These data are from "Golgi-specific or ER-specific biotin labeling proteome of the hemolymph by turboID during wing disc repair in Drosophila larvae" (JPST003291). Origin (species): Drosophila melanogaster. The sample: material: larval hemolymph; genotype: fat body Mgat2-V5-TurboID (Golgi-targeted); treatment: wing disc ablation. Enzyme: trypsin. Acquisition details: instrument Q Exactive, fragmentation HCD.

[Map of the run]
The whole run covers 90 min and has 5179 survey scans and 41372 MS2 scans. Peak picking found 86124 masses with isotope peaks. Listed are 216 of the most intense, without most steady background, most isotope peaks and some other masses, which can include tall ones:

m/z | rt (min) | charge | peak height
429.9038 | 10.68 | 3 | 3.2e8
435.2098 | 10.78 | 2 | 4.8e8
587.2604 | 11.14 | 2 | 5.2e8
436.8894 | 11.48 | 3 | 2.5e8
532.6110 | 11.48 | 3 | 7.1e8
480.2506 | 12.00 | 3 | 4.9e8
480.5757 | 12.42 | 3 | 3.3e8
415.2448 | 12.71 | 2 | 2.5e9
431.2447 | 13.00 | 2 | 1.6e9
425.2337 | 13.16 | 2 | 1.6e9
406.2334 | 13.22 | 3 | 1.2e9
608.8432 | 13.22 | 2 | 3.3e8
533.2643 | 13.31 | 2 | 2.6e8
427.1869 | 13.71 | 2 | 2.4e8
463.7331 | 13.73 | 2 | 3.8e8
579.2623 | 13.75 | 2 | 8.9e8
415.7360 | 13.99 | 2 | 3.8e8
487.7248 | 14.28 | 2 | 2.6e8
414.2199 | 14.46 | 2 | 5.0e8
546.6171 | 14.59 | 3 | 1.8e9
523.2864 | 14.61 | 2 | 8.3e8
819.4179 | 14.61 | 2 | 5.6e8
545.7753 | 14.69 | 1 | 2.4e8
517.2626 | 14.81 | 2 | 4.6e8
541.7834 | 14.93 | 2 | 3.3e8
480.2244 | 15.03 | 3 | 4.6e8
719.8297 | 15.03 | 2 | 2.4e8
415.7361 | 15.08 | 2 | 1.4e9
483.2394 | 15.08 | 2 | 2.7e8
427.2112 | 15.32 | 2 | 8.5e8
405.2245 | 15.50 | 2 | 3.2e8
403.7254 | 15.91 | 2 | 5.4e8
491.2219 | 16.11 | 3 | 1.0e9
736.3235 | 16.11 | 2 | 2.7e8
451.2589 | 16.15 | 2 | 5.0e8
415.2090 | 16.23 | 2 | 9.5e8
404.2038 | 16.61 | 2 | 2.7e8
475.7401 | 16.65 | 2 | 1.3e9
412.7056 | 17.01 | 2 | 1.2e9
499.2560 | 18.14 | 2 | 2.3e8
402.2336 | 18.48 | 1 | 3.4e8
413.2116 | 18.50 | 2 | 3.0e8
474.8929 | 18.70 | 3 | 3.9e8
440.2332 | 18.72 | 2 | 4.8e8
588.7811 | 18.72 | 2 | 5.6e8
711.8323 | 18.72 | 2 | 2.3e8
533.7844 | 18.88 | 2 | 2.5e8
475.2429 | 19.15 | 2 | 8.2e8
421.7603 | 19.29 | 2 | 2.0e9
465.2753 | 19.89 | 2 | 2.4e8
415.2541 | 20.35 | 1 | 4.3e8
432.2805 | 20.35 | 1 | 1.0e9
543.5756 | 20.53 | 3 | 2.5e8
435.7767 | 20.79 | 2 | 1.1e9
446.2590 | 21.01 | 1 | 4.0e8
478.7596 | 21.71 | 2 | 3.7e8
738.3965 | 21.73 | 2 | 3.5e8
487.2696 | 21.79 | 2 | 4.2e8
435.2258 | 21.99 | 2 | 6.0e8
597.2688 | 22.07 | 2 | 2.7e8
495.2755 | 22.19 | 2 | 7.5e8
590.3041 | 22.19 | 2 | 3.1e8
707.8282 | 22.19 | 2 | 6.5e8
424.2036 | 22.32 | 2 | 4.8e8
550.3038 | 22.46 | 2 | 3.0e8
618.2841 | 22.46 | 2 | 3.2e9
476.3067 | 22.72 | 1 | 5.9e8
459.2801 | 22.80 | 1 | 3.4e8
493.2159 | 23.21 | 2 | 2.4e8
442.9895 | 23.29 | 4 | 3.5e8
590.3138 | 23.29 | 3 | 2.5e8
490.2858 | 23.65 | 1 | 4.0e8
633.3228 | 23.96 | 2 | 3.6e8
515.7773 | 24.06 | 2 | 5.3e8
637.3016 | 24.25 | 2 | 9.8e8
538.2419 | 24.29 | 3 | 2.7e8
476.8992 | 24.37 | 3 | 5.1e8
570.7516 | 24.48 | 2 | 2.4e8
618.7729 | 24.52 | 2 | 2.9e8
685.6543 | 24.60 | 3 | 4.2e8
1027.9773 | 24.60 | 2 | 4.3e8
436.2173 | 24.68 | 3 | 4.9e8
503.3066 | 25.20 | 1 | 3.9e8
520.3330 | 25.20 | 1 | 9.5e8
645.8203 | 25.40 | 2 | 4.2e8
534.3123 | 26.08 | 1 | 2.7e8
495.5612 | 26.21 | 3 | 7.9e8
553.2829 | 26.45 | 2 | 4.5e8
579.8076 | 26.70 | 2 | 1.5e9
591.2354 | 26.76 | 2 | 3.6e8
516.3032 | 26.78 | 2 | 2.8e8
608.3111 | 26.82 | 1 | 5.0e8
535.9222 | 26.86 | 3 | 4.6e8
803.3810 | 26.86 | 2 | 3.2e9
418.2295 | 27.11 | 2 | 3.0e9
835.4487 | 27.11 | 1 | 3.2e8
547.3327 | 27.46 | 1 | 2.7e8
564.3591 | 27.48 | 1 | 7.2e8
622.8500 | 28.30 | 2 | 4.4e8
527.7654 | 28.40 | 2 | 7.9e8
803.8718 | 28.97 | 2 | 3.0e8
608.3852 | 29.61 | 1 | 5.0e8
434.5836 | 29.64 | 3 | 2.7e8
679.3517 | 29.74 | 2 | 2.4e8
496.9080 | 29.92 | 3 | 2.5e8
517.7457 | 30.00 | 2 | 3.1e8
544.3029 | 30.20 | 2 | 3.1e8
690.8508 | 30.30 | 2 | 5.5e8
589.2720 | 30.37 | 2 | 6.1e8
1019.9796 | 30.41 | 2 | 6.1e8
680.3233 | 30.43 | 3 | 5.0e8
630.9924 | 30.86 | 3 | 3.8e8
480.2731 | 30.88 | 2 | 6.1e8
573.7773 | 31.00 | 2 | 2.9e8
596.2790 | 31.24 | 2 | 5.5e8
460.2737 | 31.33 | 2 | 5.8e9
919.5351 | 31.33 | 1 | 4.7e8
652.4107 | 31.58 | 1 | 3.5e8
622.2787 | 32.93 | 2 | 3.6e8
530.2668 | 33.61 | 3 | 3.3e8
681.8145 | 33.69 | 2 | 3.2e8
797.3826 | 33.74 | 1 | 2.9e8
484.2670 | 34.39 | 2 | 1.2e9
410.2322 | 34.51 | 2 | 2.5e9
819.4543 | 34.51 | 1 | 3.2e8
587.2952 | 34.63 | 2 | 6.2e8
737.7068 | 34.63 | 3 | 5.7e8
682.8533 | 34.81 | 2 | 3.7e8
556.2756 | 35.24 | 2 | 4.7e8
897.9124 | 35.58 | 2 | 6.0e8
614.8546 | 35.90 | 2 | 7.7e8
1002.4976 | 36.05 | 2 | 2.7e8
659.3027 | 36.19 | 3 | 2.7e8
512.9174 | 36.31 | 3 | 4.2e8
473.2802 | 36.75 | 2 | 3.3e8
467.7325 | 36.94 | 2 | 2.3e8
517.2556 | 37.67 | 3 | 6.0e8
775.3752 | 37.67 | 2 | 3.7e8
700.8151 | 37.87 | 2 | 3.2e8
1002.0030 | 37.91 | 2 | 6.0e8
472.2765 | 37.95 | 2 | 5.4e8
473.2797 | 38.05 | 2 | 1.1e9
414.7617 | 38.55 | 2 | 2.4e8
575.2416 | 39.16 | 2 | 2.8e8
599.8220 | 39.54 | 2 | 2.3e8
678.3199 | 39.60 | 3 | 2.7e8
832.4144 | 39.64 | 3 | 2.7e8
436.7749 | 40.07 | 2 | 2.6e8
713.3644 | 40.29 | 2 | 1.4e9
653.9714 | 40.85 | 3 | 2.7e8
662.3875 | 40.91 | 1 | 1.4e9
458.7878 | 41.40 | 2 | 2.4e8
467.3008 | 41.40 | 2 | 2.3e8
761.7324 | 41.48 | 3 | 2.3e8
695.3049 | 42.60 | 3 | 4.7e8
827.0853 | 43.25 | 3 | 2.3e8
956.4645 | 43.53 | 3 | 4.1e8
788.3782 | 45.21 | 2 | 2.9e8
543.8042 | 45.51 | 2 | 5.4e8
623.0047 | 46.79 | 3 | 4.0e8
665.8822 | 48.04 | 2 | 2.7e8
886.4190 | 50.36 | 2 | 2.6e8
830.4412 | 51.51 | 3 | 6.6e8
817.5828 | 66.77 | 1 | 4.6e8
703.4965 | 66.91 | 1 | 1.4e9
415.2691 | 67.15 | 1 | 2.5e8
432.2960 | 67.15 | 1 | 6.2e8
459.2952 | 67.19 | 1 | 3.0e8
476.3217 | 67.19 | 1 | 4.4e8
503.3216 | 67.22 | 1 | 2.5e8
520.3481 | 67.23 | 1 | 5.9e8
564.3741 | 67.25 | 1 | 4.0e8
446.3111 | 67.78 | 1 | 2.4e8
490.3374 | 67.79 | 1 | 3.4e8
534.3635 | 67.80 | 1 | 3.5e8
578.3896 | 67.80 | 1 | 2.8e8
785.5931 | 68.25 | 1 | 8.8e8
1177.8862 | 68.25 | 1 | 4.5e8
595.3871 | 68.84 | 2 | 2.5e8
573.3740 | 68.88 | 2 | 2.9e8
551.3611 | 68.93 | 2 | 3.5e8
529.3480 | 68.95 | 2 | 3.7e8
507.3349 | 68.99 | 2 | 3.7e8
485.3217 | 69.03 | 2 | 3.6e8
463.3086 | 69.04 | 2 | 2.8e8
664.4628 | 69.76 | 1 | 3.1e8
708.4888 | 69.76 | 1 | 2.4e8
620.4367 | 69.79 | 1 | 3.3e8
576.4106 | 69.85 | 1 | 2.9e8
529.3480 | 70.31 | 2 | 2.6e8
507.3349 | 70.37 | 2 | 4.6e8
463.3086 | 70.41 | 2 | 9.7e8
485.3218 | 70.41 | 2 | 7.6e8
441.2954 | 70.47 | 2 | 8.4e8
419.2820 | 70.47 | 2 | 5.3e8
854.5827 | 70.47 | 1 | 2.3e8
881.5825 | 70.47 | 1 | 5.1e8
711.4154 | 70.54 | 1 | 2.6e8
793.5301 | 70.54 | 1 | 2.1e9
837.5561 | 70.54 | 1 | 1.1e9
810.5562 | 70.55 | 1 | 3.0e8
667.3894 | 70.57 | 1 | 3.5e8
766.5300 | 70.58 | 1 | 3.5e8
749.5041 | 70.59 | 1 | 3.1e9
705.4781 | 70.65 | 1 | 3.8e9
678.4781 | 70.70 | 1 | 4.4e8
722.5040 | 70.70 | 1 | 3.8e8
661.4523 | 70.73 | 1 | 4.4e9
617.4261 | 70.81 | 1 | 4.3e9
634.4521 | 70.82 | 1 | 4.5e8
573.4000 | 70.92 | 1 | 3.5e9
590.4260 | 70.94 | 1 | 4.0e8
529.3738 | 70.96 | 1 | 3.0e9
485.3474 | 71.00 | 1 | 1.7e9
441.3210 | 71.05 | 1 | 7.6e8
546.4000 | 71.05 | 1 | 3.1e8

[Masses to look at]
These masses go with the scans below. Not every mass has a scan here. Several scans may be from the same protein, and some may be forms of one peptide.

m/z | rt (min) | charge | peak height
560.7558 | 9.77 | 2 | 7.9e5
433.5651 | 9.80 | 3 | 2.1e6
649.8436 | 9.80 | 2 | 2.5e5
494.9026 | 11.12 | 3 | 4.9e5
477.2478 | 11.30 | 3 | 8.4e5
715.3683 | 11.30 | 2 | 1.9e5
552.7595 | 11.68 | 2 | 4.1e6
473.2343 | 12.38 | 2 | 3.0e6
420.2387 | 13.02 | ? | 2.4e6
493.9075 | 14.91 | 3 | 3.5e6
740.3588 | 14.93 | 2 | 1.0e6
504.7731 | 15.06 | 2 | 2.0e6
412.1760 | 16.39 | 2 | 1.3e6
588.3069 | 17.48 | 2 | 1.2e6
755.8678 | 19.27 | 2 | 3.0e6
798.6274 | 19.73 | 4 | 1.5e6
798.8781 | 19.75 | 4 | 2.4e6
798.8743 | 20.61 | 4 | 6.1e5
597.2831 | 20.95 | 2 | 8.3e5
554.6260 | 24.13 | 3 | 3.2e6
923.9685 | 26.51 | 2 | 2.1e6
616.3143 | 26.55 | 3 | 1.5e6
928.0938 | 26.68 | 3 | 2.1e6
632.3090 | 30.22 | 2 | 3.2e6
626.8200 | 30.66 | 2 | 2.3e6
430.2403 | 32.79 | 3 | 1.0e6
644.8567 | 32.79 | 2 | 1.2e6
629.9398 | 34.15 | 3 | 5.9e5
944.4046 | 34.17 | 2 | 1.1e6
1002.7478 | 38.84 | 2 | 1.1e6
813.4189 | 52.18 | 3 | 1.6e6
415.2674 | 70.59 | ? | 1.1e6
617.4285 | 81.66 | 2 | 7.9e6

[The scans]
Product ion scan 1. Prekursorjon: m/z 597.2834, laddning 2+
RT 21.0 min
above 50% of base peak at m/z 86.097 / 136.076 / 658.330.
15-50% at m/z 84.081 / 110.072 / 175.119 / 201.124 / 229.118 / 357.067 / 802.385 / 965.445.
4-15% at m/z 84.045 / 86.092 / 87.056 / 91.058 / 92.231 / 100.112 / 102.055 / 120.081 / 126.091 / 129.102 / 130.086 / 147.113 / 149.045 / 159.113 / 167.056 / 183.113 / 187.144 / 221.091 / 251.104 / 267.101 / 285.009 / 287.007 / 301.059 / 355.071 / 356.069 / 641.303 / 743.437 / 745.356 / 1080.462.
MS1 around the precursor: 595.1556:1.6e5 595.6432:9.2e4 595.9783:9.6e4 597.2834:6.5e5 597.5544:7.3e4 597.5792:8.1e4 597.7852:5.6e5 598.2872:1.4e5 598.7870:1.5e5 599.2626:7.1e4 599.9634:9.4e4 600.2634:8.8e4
Annotation:
147.113: y1
658.330: y6
745.356: y7
802.385: y8
965.445: y9
229.118: b2
129.102: y1-18
130.086: y1-17
641.303: y6-17
201.124: a2
221.091: internal-YG
84.081: immonium K-17
86.097: immonium L/I
87.056: immonium N
136.076: immonium Y
Proposed sequence: IDYGSPGNGWK
Match probability: 0.99
Next best: none found
From: Tequila, isoform G (teq, Q9VSU2)

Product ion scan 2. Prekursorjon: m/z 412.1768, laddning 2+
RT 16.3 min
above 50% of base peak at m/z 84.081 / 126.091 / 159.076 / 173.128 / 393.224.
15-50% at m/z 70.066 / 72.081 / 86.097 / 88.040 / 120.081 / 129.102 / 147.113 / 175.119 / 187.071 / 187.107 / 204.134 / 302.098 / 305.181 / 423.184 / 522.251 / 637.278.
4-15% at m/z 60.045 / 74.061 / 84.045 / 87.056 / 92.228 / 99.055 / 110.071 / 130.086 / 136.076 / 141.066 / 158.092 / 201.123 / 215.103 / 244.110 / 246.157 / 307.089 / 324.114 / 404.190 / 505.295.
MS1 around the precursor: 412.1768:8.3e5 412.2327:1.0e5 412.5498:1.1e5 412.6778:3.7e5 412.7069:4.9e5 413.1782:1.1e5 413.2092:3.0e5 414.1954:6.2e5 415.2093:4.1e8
Annotation:
175.119: y1
324.114: y2
423.184: y3
522.251: y4
637.278: y5
187.071: b2
302.098: b3
158.092: y1-17
307.089: y2-17
88.040: a1
159.076: a2
72.081: immonium V
Proposed sequence: DADVVC[+45.9877]R
Match probability: 0.90
Next best: none found
From: Tequila, isoform G (teq, Q9VSU2)

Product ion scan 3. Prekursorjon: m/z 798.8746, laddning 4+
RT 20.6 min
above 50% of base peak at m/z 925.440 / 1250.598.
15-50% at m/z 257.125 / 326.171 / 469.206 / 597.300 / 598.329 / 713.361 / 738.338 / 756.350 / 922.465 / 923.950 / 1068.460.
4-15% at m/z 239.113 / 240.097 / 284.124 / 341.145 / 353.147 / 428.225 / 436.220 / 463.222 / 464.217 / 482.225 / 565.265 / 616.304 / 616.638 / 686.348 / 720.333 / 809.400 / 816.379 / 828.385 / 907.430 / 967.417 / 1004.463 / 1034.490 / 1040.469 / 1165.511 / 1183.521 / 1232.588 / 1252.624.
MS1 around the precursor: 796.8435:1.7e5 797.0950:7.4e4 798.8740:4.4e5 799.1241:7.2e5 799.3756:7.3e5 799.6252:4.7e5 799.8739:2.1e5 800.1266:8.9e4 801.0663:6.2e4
Annotation:
428.225: y4
598.329: y6
713.361: y7
828.385: y8
925.440: y9
463.222: y9^2
1040.469: y10
1250.598: y12
923.950: y17^2
616.304: y17^3
257.125: b2
756.350: b7
1183.521: b12
907.430: y9-18
1232.588: y12-18
809.400: y15-17^2
239.113: b2-18
240.097: b2-17
436.220: b4-17
565.265: b5-17
738.338: b7-18
1165.511: b12-18
284.124: internal-PDA
326.171: internal-PVE
341.145: internal-PDQ
469.206: internal-PDQQ
597.300: internal-PDQQK
616.638: y17^3 13C
Proposed sequence: QQPVESSPDASGYPDQQKPLDPDN[Deamidated]GLHGSK
Match probability: 0.90
Next best: none found
From: Tequila, isoform G (teq, Q9VSU2)

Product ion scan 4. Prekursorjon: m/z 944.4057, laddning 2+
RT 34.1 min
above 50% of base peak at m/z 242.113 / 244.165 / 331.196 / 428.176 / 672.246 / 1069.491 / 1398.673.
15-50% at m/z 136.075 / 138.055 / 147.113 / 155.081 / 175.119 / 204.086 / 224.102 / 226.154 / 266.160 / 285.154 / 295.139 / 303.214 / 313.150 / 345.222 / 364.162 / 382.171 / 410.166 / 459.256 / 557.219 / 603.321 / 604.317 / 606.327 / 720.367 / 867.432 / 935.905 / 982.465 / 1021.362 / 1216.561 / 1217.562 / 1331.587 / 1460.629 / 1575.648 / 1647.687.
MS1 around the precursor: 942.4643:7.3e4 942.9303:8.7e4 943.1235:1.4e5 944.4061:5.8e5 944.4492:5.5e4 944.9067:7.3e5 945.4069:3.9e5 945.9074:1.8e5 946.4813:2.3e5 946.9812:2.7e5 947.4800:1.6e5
Annotation:
147.113: y1
244.165: y2
331.196: y3
459.256: y4
606.327: y5
720.367: y6
867.432: y7
982.465: y8
1069.491: y9
1216.561: y10
1331.587: y11
1460.629: y12
1575.648: y13
155.081: b2
242.113: b3
313.150: b4
428.176: b5
557.219: b6
672.246: b7
1021.362: b10
226.154: y2-18
224.102: b3-18
295.139: b4-18
410.166: b5-18
285.154: a4
1217.562: y10 13C
Proposed sequence: PGSADEDFSDFNFQSPK
Match probability: 0.99
Next best: none found
From: GH14572p (Gbp2, Q7K533)

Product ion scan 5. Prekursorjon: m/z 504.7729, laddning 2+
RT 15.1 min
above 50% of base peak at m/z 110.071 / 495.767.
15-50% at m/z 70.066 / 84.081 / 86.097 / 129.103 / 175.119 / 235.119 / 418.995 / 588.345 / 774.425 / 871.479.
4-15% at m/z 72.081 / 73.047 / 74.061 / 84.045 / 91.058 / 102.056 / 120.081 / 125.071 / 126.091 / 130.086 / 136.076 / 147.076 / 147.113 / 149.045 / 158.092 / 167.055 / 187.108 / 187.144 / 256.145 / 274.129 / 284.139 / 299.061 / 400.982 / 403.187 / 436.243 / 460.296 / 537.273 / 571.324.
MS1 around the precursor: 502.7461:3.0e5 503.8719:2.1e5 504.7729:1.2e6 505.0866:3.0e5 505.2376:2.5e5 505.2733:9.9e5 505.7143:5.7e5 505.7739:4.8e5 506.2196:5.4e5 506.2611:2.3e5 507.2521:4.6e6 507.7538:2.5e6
Annotation:
175.119: y1
588.345: y5
774.425: y6
871.479: y7
436.243: y7^2
235.119: b2
158.092: y1-17
571.324: y5-17
403.187: b3-18
495.767: parent-18^2
256.145: internal-PW-28
284.139: internal-PW
70.066: immonium P
74.061: immonium T
84.045: immonium Q-17
86.097: immonium L/I
110.071: immonium H
Proposed sequence: HPWQATIR
Match probability: 0.99
Next best: none found
From: Tequila, isoform G (teq, Q9VSU2)

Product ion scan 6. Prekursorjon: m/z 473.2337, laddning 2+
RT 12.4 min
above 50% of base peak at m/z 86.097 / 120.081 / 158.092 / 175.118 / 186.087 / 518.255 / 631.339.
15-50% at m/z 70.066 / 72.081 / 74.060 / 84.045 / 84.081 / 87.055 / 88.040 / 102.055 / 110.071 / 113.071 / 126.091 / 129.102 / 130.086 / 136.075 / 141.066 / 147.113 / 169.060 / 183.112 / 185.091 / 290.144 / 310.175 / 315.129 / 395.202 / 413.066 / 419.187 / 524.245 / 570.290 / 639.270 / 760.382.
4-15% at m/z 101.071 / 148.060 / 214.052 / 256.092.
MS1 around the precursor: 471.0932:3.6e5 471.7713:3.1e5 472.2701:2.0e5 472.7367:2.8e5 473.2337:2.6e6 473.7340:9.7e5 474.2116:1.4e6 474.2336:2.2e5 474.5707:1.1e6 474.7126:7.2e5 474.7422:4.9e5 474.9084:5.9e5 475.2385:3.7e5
Annotation:
175.118: y1
290.144: y2
419.187: y3
518.255: y4
631.339: y5
760.382: y6
186.087: b2
315.129: b3
169.060: b2-17
87.055: a1
158.092: a2
72.081: immonium V
84.045: immonium E-18
86.097: immonium L/I
88.040: immonium D
102.055: immonium E
Proposed sequence: NAELVEDR
Match probability: 0.99
Next best: none found
From: Tequila, isoform G (teq, Q9VSU2)

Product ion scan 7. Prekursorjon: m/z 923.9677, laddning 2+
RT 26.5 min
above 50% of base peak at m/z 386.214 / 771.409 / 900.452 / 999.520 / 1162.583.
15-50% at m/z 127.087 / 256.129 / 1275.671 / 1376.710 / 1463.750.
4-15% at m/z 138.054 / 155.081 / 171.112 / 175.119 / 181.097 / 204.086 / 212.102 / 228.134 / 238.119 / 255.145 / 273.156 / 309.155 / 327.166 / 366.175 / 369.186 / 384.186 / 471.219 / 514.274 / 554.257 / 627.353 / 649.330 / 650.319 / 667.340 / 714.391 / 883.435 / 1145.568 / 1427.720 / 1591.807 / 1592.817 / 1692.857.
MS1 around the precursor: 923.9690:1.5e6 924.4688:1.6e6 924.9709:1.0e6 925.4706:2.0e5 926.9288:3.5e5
Annotation:
175.119: y1
386.214: y3
514.274: y4
627.353: y5
714.391: y6
771.409: y7
900.452: y8
999.520: y9
1162.583: y10
1275.671: y11
1376.710: y12
1463.750: y13
1591.807: y14
1692.857: y15
155.081: b2
256.129: b3
384.186: b4
471.219: b5
369.186: y3-17
238.119: b3-18
366.175: b4-18
554.257: b6-18
667.340: b7-18
127.087: a2
228.134: a3
212.102: internal-PN
309.155: internal-PTQ-18
327.166: internal-PTQ
1592.817: y14 13C
Proposed sequence: GPTQSTLYVEGSLQPNR
Match probability: 0.99
Next best: none found
From: Tequila, isoform G (teq, Q9VSU2)

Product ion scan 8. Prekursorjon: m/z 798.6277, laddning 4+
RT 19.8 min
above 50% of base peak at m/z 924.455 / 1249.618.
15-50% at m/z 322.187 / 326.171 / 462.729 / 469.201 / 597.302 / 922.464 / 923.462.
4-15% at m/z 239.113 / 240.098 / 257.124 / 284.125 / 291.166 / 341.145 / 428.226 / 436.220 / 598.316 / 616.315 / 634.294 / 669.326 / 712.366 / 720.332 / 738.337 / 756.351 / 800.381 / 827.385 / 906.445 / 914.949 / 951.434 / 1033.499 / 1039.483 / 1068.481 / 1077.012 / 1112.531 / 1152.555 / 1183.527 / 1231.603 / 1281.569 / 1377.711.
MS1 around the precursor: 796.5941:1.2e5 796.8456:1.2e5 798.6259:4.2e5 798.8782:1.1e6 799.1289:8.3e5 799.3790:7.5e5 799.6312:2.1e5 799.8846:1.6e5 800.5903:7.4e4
Against scan 3, this peptide measures about 0.99 Da lighter. Shared peaks include scan 3's b2, b7, b12 and y4. Shifted by that mass, divided by the ion's charge: that scan's y7 to 712.366, y9 to 924.455, y9^2 to 462.729, y12 to 1249.618, y17^2 to 923.462.
Annotation:
291.166: y3
428.226: y4
712.366: y7
924.455: y9
462.729: y9^2
1152.555: y11
1249.618: y12
1377.711: y13
923.462: y17^2
1033.499: y19^2
1112.531: y21^2
257.124: b2
669.326: b6
756.351: b7
1039.483: b10
1183.527: b12
1077.012: b20^2
906.445: y9-18
1231.603: y12-18
616.315: y12-18^2
914.949: y17-17^2
239.113: b2-18
240.098: b2-17
436.220: b4-17
738.337: b7-18
1068.481: b20-17^2
284.125: internal-PDA
326.171: internal-PVE
341.145: internal-PDQ
469.201: internal-PDQQ
597.302: internal-PDQQK
634.294: internal-PDNGLH
Proposed sequence: QQPVESSPDASGYPDQQKPLDPDNGLHGSK
Match probability: 0.99
Next best: none found
From: Tequila, isoform G (teq, Q9VSU2)

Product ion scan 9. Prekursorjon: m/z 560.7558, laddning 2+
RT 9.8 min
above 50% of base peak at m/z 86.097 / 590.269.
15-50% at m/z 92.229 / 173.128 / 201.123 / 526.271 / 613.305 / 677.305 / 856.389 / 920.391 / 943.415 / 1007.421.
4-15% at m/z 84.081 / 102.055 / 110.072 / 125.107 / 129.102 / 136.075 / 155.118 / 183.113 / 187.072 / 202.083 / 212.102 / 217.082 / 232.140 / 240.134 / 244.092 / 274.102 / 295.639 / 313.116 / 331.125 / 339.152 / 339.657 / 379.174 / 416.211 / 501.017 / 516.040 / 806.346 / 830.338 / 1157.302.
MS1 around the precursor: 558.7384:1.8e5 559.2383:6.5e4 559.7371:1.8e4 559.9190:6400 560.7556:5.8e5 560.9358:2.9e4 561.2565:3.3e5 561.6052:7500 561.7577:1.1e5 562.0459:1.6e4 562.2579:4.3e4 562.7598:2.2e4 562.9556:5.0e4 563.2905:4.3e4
Annotation:
232.140: y2
379.174: y3
590.269: y5
295.639: y5^2
677.305: y6
339.152: y6^2
806.346: y7
920.391: y9
1007.421: y10
201.123: b2
526.271: y5-64
613.305: y6-64
856.389: y9-64
183.113: b2-18
240.134: b3-18
173.128: a2
187.072: internal-GE
202.083: internal-SGG
212.102: internal-PN
217.082: internal-ES
244.092: internal-GGE
274.102: internal-GES
331.125: internal-SGGE
86.097: immonium L/I
102.055: immonium E
Proposed sequence: LSGGESPNM[Oxidation]GR
Match probability: 0.99
Next best: none found
From: Tequila, isoform G (teq, Q9VSU2)

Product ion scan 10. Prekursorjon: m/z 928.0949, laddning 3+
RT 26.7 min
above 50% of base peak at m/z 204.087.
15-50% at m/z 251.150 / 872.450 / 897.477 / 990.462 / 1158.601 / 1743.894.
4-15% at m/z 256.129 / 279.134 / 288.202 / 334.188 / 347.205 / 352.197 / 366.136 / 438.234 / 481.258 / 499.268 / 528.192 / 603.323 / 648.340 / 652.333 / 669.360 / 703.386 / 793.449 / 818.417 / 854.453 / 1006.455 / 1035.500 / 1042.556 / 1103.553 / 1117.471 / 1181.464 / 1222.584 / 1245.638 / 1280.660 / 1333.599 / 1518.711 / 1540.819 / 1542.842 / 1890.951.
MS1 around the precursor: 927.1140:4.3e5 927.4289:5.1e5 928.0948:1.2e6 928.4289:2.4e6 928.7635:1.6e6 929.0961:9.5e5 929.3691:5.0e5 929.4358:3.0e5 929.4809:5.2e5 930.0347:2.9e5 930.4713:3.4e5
Annotation:
669.360: y6
1042.556: y9
251.150: b2
352.197: b3
499.268: b4
872.450: b7
1280.660: b11
652.333: y6-17
334.188: b3-18
481.258: b4-18
854.453: b7-18
204.087: oxonium HexNAc
366.136: oxonium HexHexNAc
528.192: oxonium Hex2HexNAc
1540.819: Y0
1743.894: Y1
Proposed sequence: LHTFPIYPPVDN[Glycan:HexNAc3Hex3Fuc1]K
Match probability: 0.90
Next best: none found
From: Tequila, isoform G (teq, Q9VSU2)

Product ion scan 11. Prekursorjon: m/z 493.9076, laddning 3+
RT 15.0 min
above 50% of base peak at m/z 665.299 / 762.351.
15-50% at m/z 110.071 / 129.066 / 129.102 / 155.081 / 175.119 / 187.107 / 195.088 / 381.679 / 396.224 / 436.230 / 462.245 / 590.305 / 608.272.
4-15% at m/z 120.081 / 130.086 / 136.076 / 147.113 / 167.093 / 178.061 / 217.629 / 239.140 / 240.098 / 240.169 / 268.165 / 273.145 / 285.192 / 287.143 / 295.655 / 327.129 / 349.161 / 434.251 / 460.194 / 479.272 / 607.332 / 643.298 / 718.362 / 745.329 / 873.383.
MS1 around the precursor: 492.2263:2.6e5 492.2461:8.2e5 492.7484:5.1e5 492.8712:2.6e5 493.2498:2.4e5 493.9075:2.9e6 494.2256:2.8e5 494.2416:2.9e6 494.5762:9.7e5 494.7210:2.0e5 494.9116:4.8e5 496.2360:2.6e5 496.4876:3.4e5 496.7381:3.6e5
Annotation:
175.119: y1
436.230: y3
608.272: y5
665.299: y6
762.351: y7
381.679: y7^2
195.088: b2
349.161: b4
462.245: b5
590.305: b6
295.655: b6^2
718.362: b7
745.329: y7-17
873.383: y8-17
287.143: b6-17^2
167.093: a2
434.251: a5
155.081: internal-PG
268.165: internal-PGL
327.129: internal-PGGD
396.224: internal-PGLQ
110.071: immonium H
120.081: immonium F
Proposed sequence: GHPGLQQPGGDFNR
Match probability: 0.99
Next best: none found
From: GH14572p (Gbp2, Q7K533)

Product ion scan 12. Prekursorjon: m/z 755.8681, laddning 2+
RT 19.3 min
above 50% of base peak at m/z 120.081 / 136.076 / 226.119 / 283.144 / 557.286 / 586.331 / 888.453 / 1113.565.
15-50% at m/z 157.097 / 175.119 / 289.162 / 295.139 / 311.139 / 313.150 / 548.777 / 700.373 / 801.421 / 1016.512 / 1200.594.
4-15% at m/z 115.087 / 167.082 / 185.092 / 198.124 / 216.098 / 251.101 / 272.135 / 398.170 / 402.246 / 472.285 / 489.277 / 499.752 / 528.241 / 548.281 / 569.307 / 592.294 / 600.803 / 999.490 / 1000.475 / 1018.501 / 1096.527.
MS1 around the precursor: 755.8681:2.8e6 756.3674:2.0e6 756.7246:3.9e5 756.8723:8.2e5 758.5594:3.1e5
Annotation:
175.119: y1
289.162: y2
402.246: y3
489.277: y4
586.331: y5
700.373: y6
801.421: y7
888.453: y8
1016.512: y9
1113.565: y10
557.286: y10^2
1200.594: y11
600.803: y11^2
311.139: b2
398.170: b3
272.135: y2-17
569.307: y5-17
999.490: y9-17
499.752: y9-18^2
548.281: y10-18^2
548.777: y10-17^2
592.294: y11-17^2
283.144: a2
157.097: internal-SP-28
167.082: internal-SP-18
185.092: internal-SP
198.124: internal-PQ-28
216.098: internal-QS
226.119: internal-PQ
251.101: internal-YS
295.139: internal-SPQ-18
313.150: internal-SPQ
528.241: internal-PQSTN
120.081: immonium F
136.076: immonium Y
Proposed sequence: FYSPQSTNPSINR
Match probability: 0.99
Next best: none found
From: Tequila, isoform G (teq, Q9VSU2)

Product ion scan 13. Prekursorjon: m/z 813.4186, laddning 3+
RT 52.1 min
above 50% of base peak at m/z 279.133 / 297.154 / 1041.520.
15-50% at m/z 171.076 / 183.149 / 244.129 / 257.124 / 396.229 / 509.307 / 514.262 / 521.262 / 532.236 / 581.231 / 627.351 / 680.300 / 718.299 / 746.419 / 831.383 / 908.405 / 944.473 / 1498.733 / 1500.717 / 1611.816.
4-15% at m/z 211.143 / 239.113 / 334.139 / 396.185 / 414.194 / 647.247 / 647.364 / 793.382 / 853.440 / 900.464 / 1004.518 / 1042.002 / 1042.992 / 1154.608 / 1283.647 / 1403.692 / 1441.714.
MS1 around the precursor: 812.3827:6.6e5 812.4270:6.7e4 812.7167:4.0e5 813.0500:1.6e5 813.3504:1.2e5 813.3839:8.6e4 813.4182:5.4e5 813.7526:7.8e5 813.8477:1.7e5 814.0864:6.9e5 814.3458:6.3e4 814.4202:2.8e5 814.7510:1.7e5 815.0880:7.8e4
Annotation:
532.236: y4
718.299: y6
831.383: y7
944.473: y8
1041.520: y9
521.262: y9^2
1154.608: y10
1283.647: y11
1441.714: y13
1498.733: y14
1611.816: y15
244.129: b3
414.194: b5-18
183.149: internal-LP-28
211.143: internal-LP
297.154: internal-PAQ
509.307: internal-PAQVL
Proposed sequence: SGVSTPAQVLGSAELPILADHVC[+45.9877]K
Match probability: 0.90
Next best: none found
From: Tequila, isoform G (teq, Q9VSU2)

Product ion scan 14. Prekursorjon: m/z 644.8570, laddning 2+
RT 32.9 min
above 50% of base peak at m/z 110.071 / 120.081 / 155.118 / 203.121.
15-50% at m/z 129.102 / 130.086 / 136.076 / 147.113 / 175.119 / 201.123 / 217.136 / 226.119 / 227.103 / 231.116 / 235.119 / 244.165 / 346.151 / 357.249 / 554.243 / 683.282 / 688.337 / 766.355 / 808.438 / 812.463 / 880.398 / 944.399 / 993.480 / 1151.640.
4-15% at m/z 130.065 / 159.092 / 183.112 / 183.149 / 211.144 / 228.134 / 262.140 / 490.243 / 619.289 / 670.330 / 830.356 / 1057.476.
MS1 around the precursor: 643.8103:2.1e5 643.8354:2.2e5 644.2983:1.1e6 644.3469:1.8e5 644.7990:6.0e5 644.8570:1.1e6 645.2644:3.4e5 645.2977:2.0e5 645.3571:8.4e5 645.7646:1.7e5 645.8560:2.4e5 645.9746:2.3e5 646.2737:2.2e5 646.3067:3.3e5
Annotation:
147.113: y1
357.249: y3
812.463: y7
1151.640: y10
235.119: b2
688.337: b6
129.102: y1-18
130.086: y1-17
346.151: b3-18
670.330: b6-18
110.071: immonium H
120.081: immonium F
Proposed sequence: HPELPNPFPLK
Match probability: 0.99
Next best: none found
From: Tequila, isoform G (teq, Q9VSU2)

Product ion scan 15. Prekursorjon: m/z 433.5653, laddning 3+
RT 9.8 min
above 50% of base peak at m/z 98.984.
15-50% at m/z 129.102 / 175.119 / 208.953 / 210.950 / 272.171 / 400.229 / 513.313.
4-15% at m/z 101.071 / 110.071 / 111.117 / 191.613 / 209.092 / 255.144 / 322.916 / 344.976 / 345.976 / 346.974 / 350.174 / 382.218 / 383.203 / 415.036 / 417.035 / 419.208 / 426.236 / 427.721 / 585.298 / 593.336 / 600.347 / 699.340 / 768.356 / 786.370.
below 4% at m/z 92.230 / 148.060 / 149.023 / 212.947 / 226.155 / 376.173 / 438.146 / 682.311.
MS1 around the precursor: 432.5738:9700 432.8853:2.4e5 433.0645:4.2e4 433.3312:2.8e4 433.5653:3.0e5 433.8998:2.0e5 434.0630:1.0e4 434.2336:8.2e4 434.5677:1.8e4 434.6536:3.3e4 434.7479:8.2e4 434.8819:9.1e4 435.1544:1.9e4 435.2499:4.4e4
Annotation:
175.119: y1
272.171: y2
400.229: y3
513.313: y4
600.347: y5
226.155: b2
585.298: b6
699.340: b7
350.174: b7^2
786.370: b8
255.144: y2-17
382.218: y3-18
383.203: y3-17
682.311: b7-17
768.356: b8-18
426.236: internal-SIQP
101.071: immonium Q
Proposed sequence: KPGTSNNSIQPR
Match probability: 0.99
Next best: none found
From: GH14572p (Gbp2, Q7K533)

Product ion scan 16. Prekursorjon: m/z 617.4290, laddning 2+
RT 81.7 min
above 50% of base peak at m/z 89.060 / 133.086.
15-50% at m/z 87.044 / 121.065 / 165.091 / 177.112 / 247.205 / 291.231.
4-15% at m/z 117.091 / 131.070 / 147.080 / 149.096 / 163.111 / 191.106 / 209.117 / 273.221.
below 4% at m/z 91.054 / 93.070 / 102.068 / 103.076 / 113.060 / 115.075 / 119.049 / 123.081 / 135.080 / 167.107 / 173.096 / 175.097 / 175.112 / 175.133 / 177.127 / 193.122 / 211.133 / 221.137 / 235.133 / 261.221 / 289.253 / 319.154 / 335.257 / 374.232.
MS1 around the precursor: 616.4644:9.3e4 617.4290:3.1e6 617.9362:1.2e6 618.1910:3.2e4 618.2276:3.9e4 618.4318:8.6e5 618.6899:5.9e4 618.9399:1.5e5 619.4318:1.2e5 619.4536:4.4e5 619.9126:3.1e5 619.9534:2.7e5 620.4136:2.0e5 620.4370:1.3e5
Annotation: none made
Proposed sequence: none found

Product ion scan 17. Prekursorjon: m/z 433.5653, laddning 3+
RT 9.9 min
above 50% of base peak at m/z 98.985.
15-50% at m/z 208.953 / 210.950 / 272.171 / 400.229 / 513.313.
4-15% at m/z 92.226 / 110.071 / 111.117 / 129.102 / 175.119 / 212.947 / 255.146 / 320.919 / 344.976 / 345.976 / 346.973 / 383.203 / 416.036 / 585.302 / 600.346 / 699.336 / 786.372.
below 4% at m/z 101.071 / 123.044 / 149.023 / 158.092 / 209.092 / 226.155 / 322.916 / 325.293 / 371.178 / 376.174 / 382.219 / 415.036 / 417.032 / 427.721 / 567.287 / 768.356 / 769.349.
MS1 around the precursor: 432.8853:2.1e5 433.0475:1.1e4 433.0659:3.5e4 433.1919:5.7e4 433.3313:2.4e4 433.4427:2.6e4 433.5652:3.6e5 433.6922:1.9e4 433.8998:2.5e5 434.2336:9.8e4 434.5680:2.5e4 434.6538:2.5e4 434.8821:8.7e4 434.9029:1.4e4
Same precursor as scan 15 and at about the same time. The peaks in common include that scan's b6, b7, b8, y1, y2, y3, y4 and y5.
Annotation:
175.119: y1
272.171: y2
400.229: y3
513.313: y4
600.346: y5
226.155: b2
585.302: b6
699.336: b7
786.372: b8
158.092: y1-17
255.146: y2-17
382.219: y3-18
383.203: y3-17
567.287: b6-18
768.356: b8-18
769.349: b8-17
101.071: immonium Q
Proposed sequence: KPGTSNNSIQPR
Match probability: 0.99
Next best: none found
From: GH14572p (Gbp2, Q7K533)

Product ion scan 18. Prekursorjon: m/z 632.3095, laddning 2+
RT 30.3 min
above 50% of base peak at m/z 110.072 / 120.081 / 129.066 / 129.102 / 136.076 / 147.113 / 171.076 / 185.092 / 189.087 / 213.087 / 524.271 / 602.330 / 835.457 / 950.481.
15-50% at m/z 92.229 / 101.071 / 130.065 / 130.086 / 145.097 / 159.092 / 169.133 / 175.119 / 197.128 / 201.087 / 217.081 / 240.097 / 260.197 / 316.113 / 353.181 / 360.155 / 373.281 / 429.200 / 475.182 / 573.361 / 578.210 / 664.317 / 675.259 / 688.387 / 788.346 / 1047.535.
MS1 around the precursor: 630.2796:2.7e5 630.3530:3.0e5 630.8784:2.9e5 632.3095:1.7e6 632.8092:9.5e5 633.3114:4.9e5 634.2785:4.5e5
Annotation:
147.113: y1
260.197: y2
373.281: y3
573.361: y5
688.387: y6
835.457: y7
950.481: y8
1047.535: y9
524.271: y9^2
217.081: b2
129.102: y1-18
130.086: y1-17
189.087: a2
185.092: internal-DP-28
201.087: internal-AE
213.087: internal-DP
316.113: internal-DAE
360.155: internal-PDF
429.200: internal-DAEL
475.182: internal-DPDF
675.259: internal-PDFDAE
120.081: immonium F
Proposed sequence: TDPDFDAELIK
Match probability: 0.99
Next best: none found
From: Tequila, isoform G (teq, Q9VSU2)

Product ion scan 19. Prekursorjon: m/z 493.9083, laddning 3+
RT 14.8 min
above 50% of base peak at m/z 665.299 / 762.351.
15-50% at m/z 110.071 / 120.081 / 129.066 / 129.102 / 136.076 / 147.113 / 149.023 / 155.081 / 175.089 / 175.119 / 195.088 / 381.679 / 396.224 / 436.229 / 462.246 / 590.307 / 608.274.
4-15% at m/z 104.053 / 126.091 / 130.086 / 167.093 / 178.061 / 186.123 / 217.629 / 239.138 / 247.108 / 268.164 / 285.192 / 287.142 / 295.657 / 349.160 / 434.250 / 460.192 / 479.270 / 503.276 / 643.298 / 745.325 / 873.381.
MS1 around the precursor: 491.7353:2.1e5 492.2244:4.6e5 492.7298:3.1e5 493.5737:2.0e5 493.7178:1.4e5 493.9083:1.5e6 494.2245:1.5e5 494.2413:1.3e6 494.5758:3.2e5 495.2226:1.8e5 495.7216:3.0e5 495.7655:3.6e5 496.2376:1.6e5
Same precursor as scan 11 and at about the same time. Recurring here: that scan's b6, b6^2, y1, y3, y5, y6, y7 and y7^2.
Annotation:
175.119: y1
436.229: y3
608.274: y5
665.299: y6
762.351: y7
381.679: y7^2
195.088: b2
349.160: b4
462.246: b5
590.307: b6
295.657: b6^2
745.325: y7-17
873.381: y8-17
287.142: b6-17^2
167.093: a2
434.250: a5
155.081: internal-PG
268.164: internal-PGL
396.224: internal-PGLQ
110.071: immonium H
120.081: immonium F
Proposed sequence: GHPGLQQPGGDFNR
Match probability: 0.99
Next best: none found
From: GH14572p (Gbp2, Q7K533)

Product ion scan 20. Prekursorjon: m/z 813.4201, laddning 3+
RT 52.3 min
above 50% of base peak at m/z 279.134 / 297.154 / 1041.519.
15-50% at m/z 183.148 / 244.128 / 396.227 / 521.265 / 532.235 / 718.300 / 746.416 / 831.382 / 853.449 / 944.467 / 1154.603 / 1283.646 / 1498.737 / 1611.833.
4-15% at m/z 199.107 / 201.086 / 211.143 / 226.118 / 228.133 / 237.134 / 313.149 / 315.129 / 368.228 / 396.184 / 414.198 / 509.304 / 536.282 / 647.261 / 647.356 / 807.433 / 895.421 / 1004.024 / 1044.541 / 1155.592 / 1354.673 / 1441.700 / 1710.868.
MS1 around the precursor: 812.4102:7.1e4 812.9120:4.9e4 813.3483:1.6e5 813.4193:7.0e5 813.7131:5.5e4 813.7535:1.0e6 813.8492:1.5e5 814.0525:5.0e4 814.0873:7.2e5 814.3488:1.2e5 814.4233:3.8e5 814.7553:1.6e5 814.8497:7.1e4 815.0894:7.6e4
Same precursor as scan 13 and at about the same time. The peaks in common include scan 13's y8, y9, y9^2, y10, y11, y13, y14 and y15.
Annotation:
532.235: y4
647.261: y5
718.300: y6
831.382: y7
944.467: y8
1041.519: y9
521.265: y9^2
1154.603: y10
1283.646: y11
1354.673: y12
1441.700: y13
1498.737: y14
1611.833: y15
1710.868: y16
1004.024: y19^2
244.128: b3
1155.592: b13
315.129: y5-18^2
226.118: b3-18
313.149: b4-18
414.198: b5-18
183.148: internal-LP-28
199.107: internal-TP
201.086: internal-AE
211.143: internal-LP
228.133: internal-QV
237.134: internal-HV
297.154: internal-PAQ
509.304: internal-PAQVL
Proposed sequence: SGVSTPAQVLGSAELPILADHVC[+45.9877]K
Match probability: 0.90
Next best: none found
From: Tequila, isoform G (teq, Q9VSU2)

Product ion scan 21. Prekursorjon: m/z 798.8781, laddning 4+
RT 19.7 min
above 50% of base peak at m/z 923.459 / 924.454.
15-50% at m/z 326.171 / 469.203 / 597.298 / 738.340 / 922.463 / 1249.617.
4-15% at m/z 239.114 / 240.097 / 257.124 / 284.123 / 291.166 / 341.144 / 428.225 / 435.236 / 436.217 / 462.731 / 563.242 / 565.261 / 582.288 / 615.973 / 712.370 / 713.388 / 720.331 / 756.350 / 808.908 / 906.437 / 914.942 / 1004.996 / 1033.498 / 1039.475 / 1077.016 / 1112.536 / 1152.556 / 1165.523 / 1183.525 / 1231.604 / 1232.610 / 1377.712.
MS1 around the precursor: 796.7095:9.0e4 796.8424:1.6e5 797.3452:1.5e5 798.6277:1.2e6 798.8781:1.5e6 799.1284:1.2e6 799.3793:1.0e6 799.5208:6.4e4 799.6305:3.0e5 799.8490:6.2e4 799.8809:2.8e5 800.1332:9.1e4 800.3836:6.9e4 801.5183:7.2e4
Annotation:
291.166: y3
428.225: y4
712.370: y7
924.454: y9
462.731: y9^2
1152.556: y11
1249.617: y12
1377.712: y13
923.459: y17^2
615.973: y17^3
1004.996: y18^2
1033.498: y19^2
1112.536: y21^2
257.124: b2
582.288: b5
756.350: b7
1039.475: b10
1183.525: b12
1077.016: b20^2
906.437: y9-18
1231.604: y12-18
808.908: y15-17^2
914.942: y17-17^2
239.114: b2-18
240.097: b2-17
435.236: b4-18
436.217: b4-17
565.261: b5-17
738.340: b7-18
1165.523: b12-18
284.123: internal-PDA
326.171: internal-PVE
341.144: internal-PDQ
469.203: internal-PDQQ
597.298: internal-PDQQK
1232.610: y12-18 13C
Proposed sequence: QQPVESSPDASGYPDQQKPLDPDNGLHGSK via the M+1 peak
Match probability: 0.99
Next best: none found
From: Tequila, isoform G (teq, Q9VSU2)

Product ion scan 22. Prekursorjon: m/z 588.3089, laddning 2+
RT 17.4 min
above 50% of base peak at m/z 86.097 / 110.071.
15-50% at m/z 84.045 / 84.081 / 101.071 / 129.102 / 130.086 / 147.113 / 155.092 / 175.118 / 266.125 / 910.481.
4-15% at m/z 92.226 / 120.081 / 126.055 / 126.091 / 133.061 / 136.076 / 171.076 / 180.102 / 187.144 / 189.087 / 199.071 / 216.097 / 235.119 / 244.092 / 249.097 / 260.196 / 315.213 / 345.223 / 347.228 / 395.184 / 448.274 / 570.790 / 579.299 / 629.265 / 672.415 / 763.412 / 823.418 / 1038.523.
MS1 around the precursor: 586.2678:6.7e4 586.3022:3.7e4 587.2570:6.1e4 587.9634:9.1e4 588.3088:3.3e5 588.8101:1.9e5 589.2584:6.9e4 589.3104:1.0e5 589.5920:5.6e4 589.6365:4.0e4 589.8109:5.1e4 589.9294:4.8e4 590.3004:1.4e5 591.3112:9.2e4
Annotation:
147.113: y1
260.196: y2
347.228: y3
448.274: y4
763.412: y7
910.481: y8
266.125: b2
629.265: b5
129.102: y1-18
130.086: y1-17
249.097: b2-17
395.184: b3-18
579.299: parent-18^2
171.076: internal-TS-18
189.087: internal-TS
84.045: immonium E-18
84.081: immonium K-17
86.097: immonium L/I
101.071: immonium Q
110.071: immonium H
120.081: immonium F
Proposed sequence: HQFSEVTSLK
Match probability: 0.99
Next best: none found
From: Chitinase-like protein Idgf2 (Idgf2, Q9V3D4)

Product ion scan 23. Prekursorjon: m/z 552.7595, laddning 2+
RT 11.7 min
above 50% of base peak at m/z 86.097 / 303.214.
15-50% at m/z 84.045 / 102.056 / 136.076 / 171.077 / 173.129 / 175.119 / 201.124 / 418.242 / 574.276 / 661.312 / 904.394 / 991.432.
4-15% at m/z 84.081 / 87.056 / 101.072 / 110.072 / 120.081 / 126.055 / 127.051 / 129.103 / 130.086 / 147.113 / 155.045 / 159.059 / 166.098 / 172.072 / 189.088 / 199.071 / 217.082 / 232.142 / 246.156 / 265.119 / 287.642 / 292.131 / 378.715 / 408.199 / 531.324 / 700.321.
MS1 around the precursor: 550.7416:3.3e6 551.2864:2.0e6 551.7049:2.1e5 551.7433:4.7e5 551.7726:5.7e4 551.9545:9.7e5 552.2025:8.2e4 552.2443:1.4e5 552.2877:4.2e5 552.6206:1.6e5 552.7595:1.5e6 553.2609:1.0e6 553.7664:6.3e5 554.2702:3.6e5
Relative to scan 9, the neutral mass is about 15.99 Da lighter. Recurring here: that scan's b2 and y2. Moved by the same mass, divided by the ion's charge: scan 9's y5 to 574.276, y5^2 to 287.642, y6 to 661.312, y9 to 904.394, y10 to 991.432.
Annotation:
175.119: y1
232.142: y2
574.276: y5
287.642: y5^2
661.312: y6
904.394: y9
991.432: y10
201.124: b2
173.129: a2
189.088: internal-ES-28
199.071: internal-ES-18
217.082: internal-ES
84.045: immonium E-18
86.097: immonium L/I
87.056: immonium N
102.056: immonium E
Proposed sequence: LSGGESPNMGR
Match probability: 0.99
Next best: none found
From: Tequila, isoform G (teq, Q9VSU2)

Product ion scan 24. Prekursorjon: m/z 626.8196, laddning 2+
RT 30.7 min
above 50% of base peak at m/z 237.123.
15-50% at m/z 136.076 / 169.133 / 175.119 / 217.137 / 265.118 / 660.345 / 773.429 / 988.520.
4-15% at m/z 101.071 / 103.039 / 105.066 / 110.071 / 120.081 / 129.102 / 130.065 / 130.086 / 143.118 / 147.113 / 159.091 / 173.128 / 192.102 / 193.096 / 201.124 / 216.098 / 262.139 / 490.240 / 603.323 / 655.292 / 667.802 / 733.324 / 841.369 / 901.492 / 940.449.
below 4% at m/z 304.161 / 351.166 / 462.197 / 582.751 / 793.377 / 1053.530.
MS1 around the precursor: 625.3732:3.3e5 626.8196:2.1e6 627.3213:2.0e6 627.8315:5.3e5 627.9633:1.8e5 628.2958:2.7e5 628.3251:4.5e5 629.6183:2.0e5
Annotation:
175.119: y1
304.161: y2
490.240: y3
603.323: y4
660.345: y5
773.429: y6
901.492: y7
988.520: y8
265.118: b2
462.197: b4-18
237.123: a2
216.098: internal-SQ
101.071: immonium Q
136.076: immonium Y
159.091: immonium W
Proposed sequence: TYSQIGLWER
Match probability: 0.99
Next best: none found
From: Tequila, isoform G (teq, Q9VSU2)

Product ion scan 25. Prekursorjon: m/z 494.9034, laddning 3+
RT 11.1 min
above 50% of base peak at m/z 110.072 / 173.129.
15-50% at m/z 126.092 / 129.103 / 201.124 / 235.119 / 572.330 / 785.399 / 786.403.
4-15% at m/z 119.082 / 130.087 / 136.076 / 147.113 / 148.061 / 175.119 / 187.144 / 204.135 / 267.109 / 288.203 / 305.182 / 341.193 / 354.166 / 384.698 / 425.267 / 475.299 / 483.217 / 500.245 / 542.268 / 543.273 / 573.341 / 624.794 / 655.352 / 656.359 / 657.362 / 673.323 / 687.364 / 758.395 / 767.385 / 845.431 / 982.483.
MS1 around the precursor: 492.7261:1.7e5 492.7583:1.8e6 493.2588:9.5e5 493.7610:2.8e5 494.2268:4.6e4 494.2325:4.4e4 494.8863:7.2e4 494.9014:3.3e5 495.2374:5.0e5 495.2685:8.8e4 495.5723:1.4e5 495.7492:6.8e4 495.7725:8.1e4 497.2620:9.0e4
Annotation:
175.119: y1
288.203: y2
425.267: y3
572.330: y4
687.364: y5
758.395: y6
845.431: y7
982.483: y8
624.794: y10^2
673.323: y11^2
235.119: b2
354.166: b3-18
483.217: b4-18
110.072: immonium H
Proposed sequence: HPHEHSADFHIR
Match probability: 0.50
Next best: HPHEHSADFHLR - 0.50
Leucine and isoleucine cannot be told apart here.
From: Tequila, isoform G (teq, Q9VSU2)

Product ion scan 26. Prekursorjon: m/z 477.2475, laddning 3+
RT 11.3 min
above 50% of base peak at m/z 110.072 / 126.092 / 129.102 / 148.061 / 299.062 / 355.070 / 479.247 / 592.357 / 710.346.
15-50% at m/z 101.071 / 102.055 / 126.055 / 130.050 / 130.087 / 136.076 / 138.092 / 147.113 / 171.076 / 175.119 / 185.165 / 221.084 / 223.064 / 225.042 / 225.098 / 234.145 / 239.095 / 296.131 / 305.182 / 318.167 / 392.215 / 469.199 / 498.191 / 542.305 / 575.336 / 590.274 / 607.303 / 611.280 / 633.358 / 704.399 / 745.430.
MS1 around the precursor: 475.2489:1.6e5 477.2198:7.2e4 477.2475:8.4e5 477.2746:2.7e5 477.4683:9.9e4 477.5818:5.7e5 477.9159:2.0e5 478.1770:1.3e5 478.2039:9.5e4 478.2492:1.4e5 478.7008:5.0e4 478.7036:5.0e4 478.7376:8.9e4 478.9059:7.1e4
Annotation:
147.113: y1
234.145: y2
305.182: y3
392.215: y4
479.247: y5
607.303: y6
710.346: b7
129.102: y1-18
130.087: y1-17
590.274: y6-17
185.165: a2
101.071: immonium Q
110.072: immonium H
Proposed sequence: VISHASDLQSSASK
Match probability: 0.99
Next best: none found
From: Pyruvate carboxylase (Pcb, Q0E9E2)

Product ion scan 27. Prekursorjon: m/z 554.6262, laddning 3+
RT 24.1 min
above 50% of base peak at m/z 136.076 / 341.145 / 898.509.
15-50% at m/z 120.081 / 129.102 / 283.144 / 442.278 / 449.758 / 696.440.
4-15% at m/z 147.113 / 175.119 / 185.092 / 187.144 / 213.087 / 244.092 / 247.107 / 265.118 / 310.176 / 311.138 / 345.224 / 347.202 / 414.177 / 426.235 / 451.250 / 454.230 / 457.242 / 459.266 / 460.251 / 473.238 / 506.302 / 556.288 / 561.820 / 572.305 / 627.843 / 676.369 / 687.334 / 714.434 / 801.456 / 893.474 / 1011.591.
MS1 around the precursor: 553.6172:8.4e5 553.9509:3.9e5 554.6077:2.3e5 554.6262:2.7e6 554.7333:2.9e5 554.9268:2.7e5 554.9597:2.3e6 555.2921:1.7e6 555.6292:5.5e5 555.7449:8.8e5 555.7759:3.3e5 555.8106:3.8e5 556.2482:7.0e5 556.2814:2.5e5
Annotation:
175.119: y1
345.224: y3
442.278: y4
801.456: y8
898.509: y9
449.758: y9^2
1011.591: y10
506.302: y10^2
627.843: y12^2
676.369: y13^2
451.250: y13^3
311.138: b2
561.820: y11-17^2
283.144: a2
185.092: internal-PS
213.087: internal-PD
244.092: internal-DQ
341.145: internal-PDQ
426.235: internal-QLPS
454.230: internal-PDQL
457.242: internal-PSGSK
120.081: immonium F
136.076: immonium Y
Proposed sequence: FYPDQLPSGSKPIGR
Match probability: 0.99
Next best: none found
From: Tequila, isoform G (teq, Q9VSU2)

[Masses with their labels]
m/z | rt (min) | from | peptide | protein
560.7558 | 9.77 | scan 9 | LSGGESPNM[Oxidation]GR | teq
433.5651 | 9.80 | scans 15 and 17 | KPGTSNNSIQPR | Gbp2
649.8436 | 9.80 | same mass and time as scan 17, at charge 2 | KPGTSNNSIQPR | Gbp2
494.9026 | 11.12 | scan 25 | HPHEHSADFHIR (I or L uncertain) | teq
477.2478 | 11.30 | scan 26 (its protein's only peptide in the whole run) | VISHASDLQSSASK | Pcb (rests on one peptide)
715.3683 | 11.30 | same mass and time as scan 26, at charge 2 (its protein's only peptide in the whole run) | VISHASDLQSSASK | Pcb (rests on one peptide)
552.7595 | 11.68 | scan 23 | LSGGESPNMGR | teq
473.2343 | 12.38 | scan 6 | NAELVEDR | teq
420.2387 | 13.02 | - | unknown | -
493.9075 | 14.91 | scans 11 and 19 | GHPGLQQPGGDFNR | Gbp2
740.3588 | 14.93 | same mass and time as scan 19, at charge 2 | GHPGLQQPGGDFNR | Gbp2
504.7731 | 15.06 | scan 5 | HPWQATIR | teq
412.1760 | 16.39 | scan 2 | DADVVC[+45.9877]R | teq
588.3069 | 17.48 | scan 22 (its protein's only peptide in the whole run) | HQFSEVTSLK | Idgf2 (rests on one peptide)
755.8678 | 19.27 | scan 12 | FYSPQSTNPSINR | teq
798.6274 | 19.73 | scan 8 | QQPVESSPDASGYPDQQKPLDPDNGLHGSK | teq
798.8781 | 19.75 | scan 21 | QQPVESSPDASGYPDQQKPLDPDNGLHGSK via the M+1 peak | teq
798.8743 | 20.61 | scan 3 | QQPVESSPDASGYPDQQKPLDPDN[Deamidated]GLHGSK | teq
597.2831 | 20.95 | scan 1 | IDYGSPGNGWK | teq
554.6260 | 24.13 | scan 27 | FYPDQLPSGSKPIGR | teq
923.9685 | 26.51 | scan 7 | GPTQSTLYVEGSLQPNR | teq
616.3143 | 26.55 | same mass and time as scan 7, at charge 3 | GPTQSTLYVEGSLQPNR | teq
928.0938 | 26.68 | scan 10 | LHTFPIYPPVDN[Glycan:HexNAc3Hex3Fuc1]K | teq
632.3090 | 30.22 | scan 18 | TDPDFDAELIK | teq
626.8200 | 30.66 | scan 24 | TYSQIGLWER | teq
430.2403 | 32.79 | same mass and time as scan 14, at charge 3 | HPELPNPFPLK | teq
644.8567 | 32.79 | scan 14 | HPELPNPFPLK | teq
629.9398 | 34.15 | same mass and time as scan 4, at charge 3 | PGSADEDFSDFNFQSPK | Gbp2
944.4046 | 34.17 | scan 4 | PGSADEDFSDFNFQSPK | Gbp2
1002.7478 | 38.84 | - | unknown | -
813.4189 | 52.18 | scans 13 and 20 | SGVSTPAQVLGSAELPILADHVC[+45.9877]K | teq
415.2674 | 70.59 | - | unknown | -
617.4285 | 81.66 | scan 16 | unknown | -

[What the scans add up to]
- Scans 1, 2, 3, 5, 6, 7, 8, 9, 10, 12, 13, 14, 18, 20, 21, 23, 24, 25 and 27: 15 peptides of Tequila, isoform G (teq, Q9VSU2). These scans cover residues 1619-1635, 1677-1687, 1754-1798, 1854-1866, 1941-1953, 2020-2030, 2131-2153, 2231-2241, 2262-2268, 2509-2518, 2558-2565, 2666-2673 and 2685-2708 of its 2792 residues.
- Scans 4, 11, 15, 17 and 19: 3 peptides of GH14572p (Gbp2, Q7K533). These scans cover residues 129-142 and 315-343 of its 456 residues.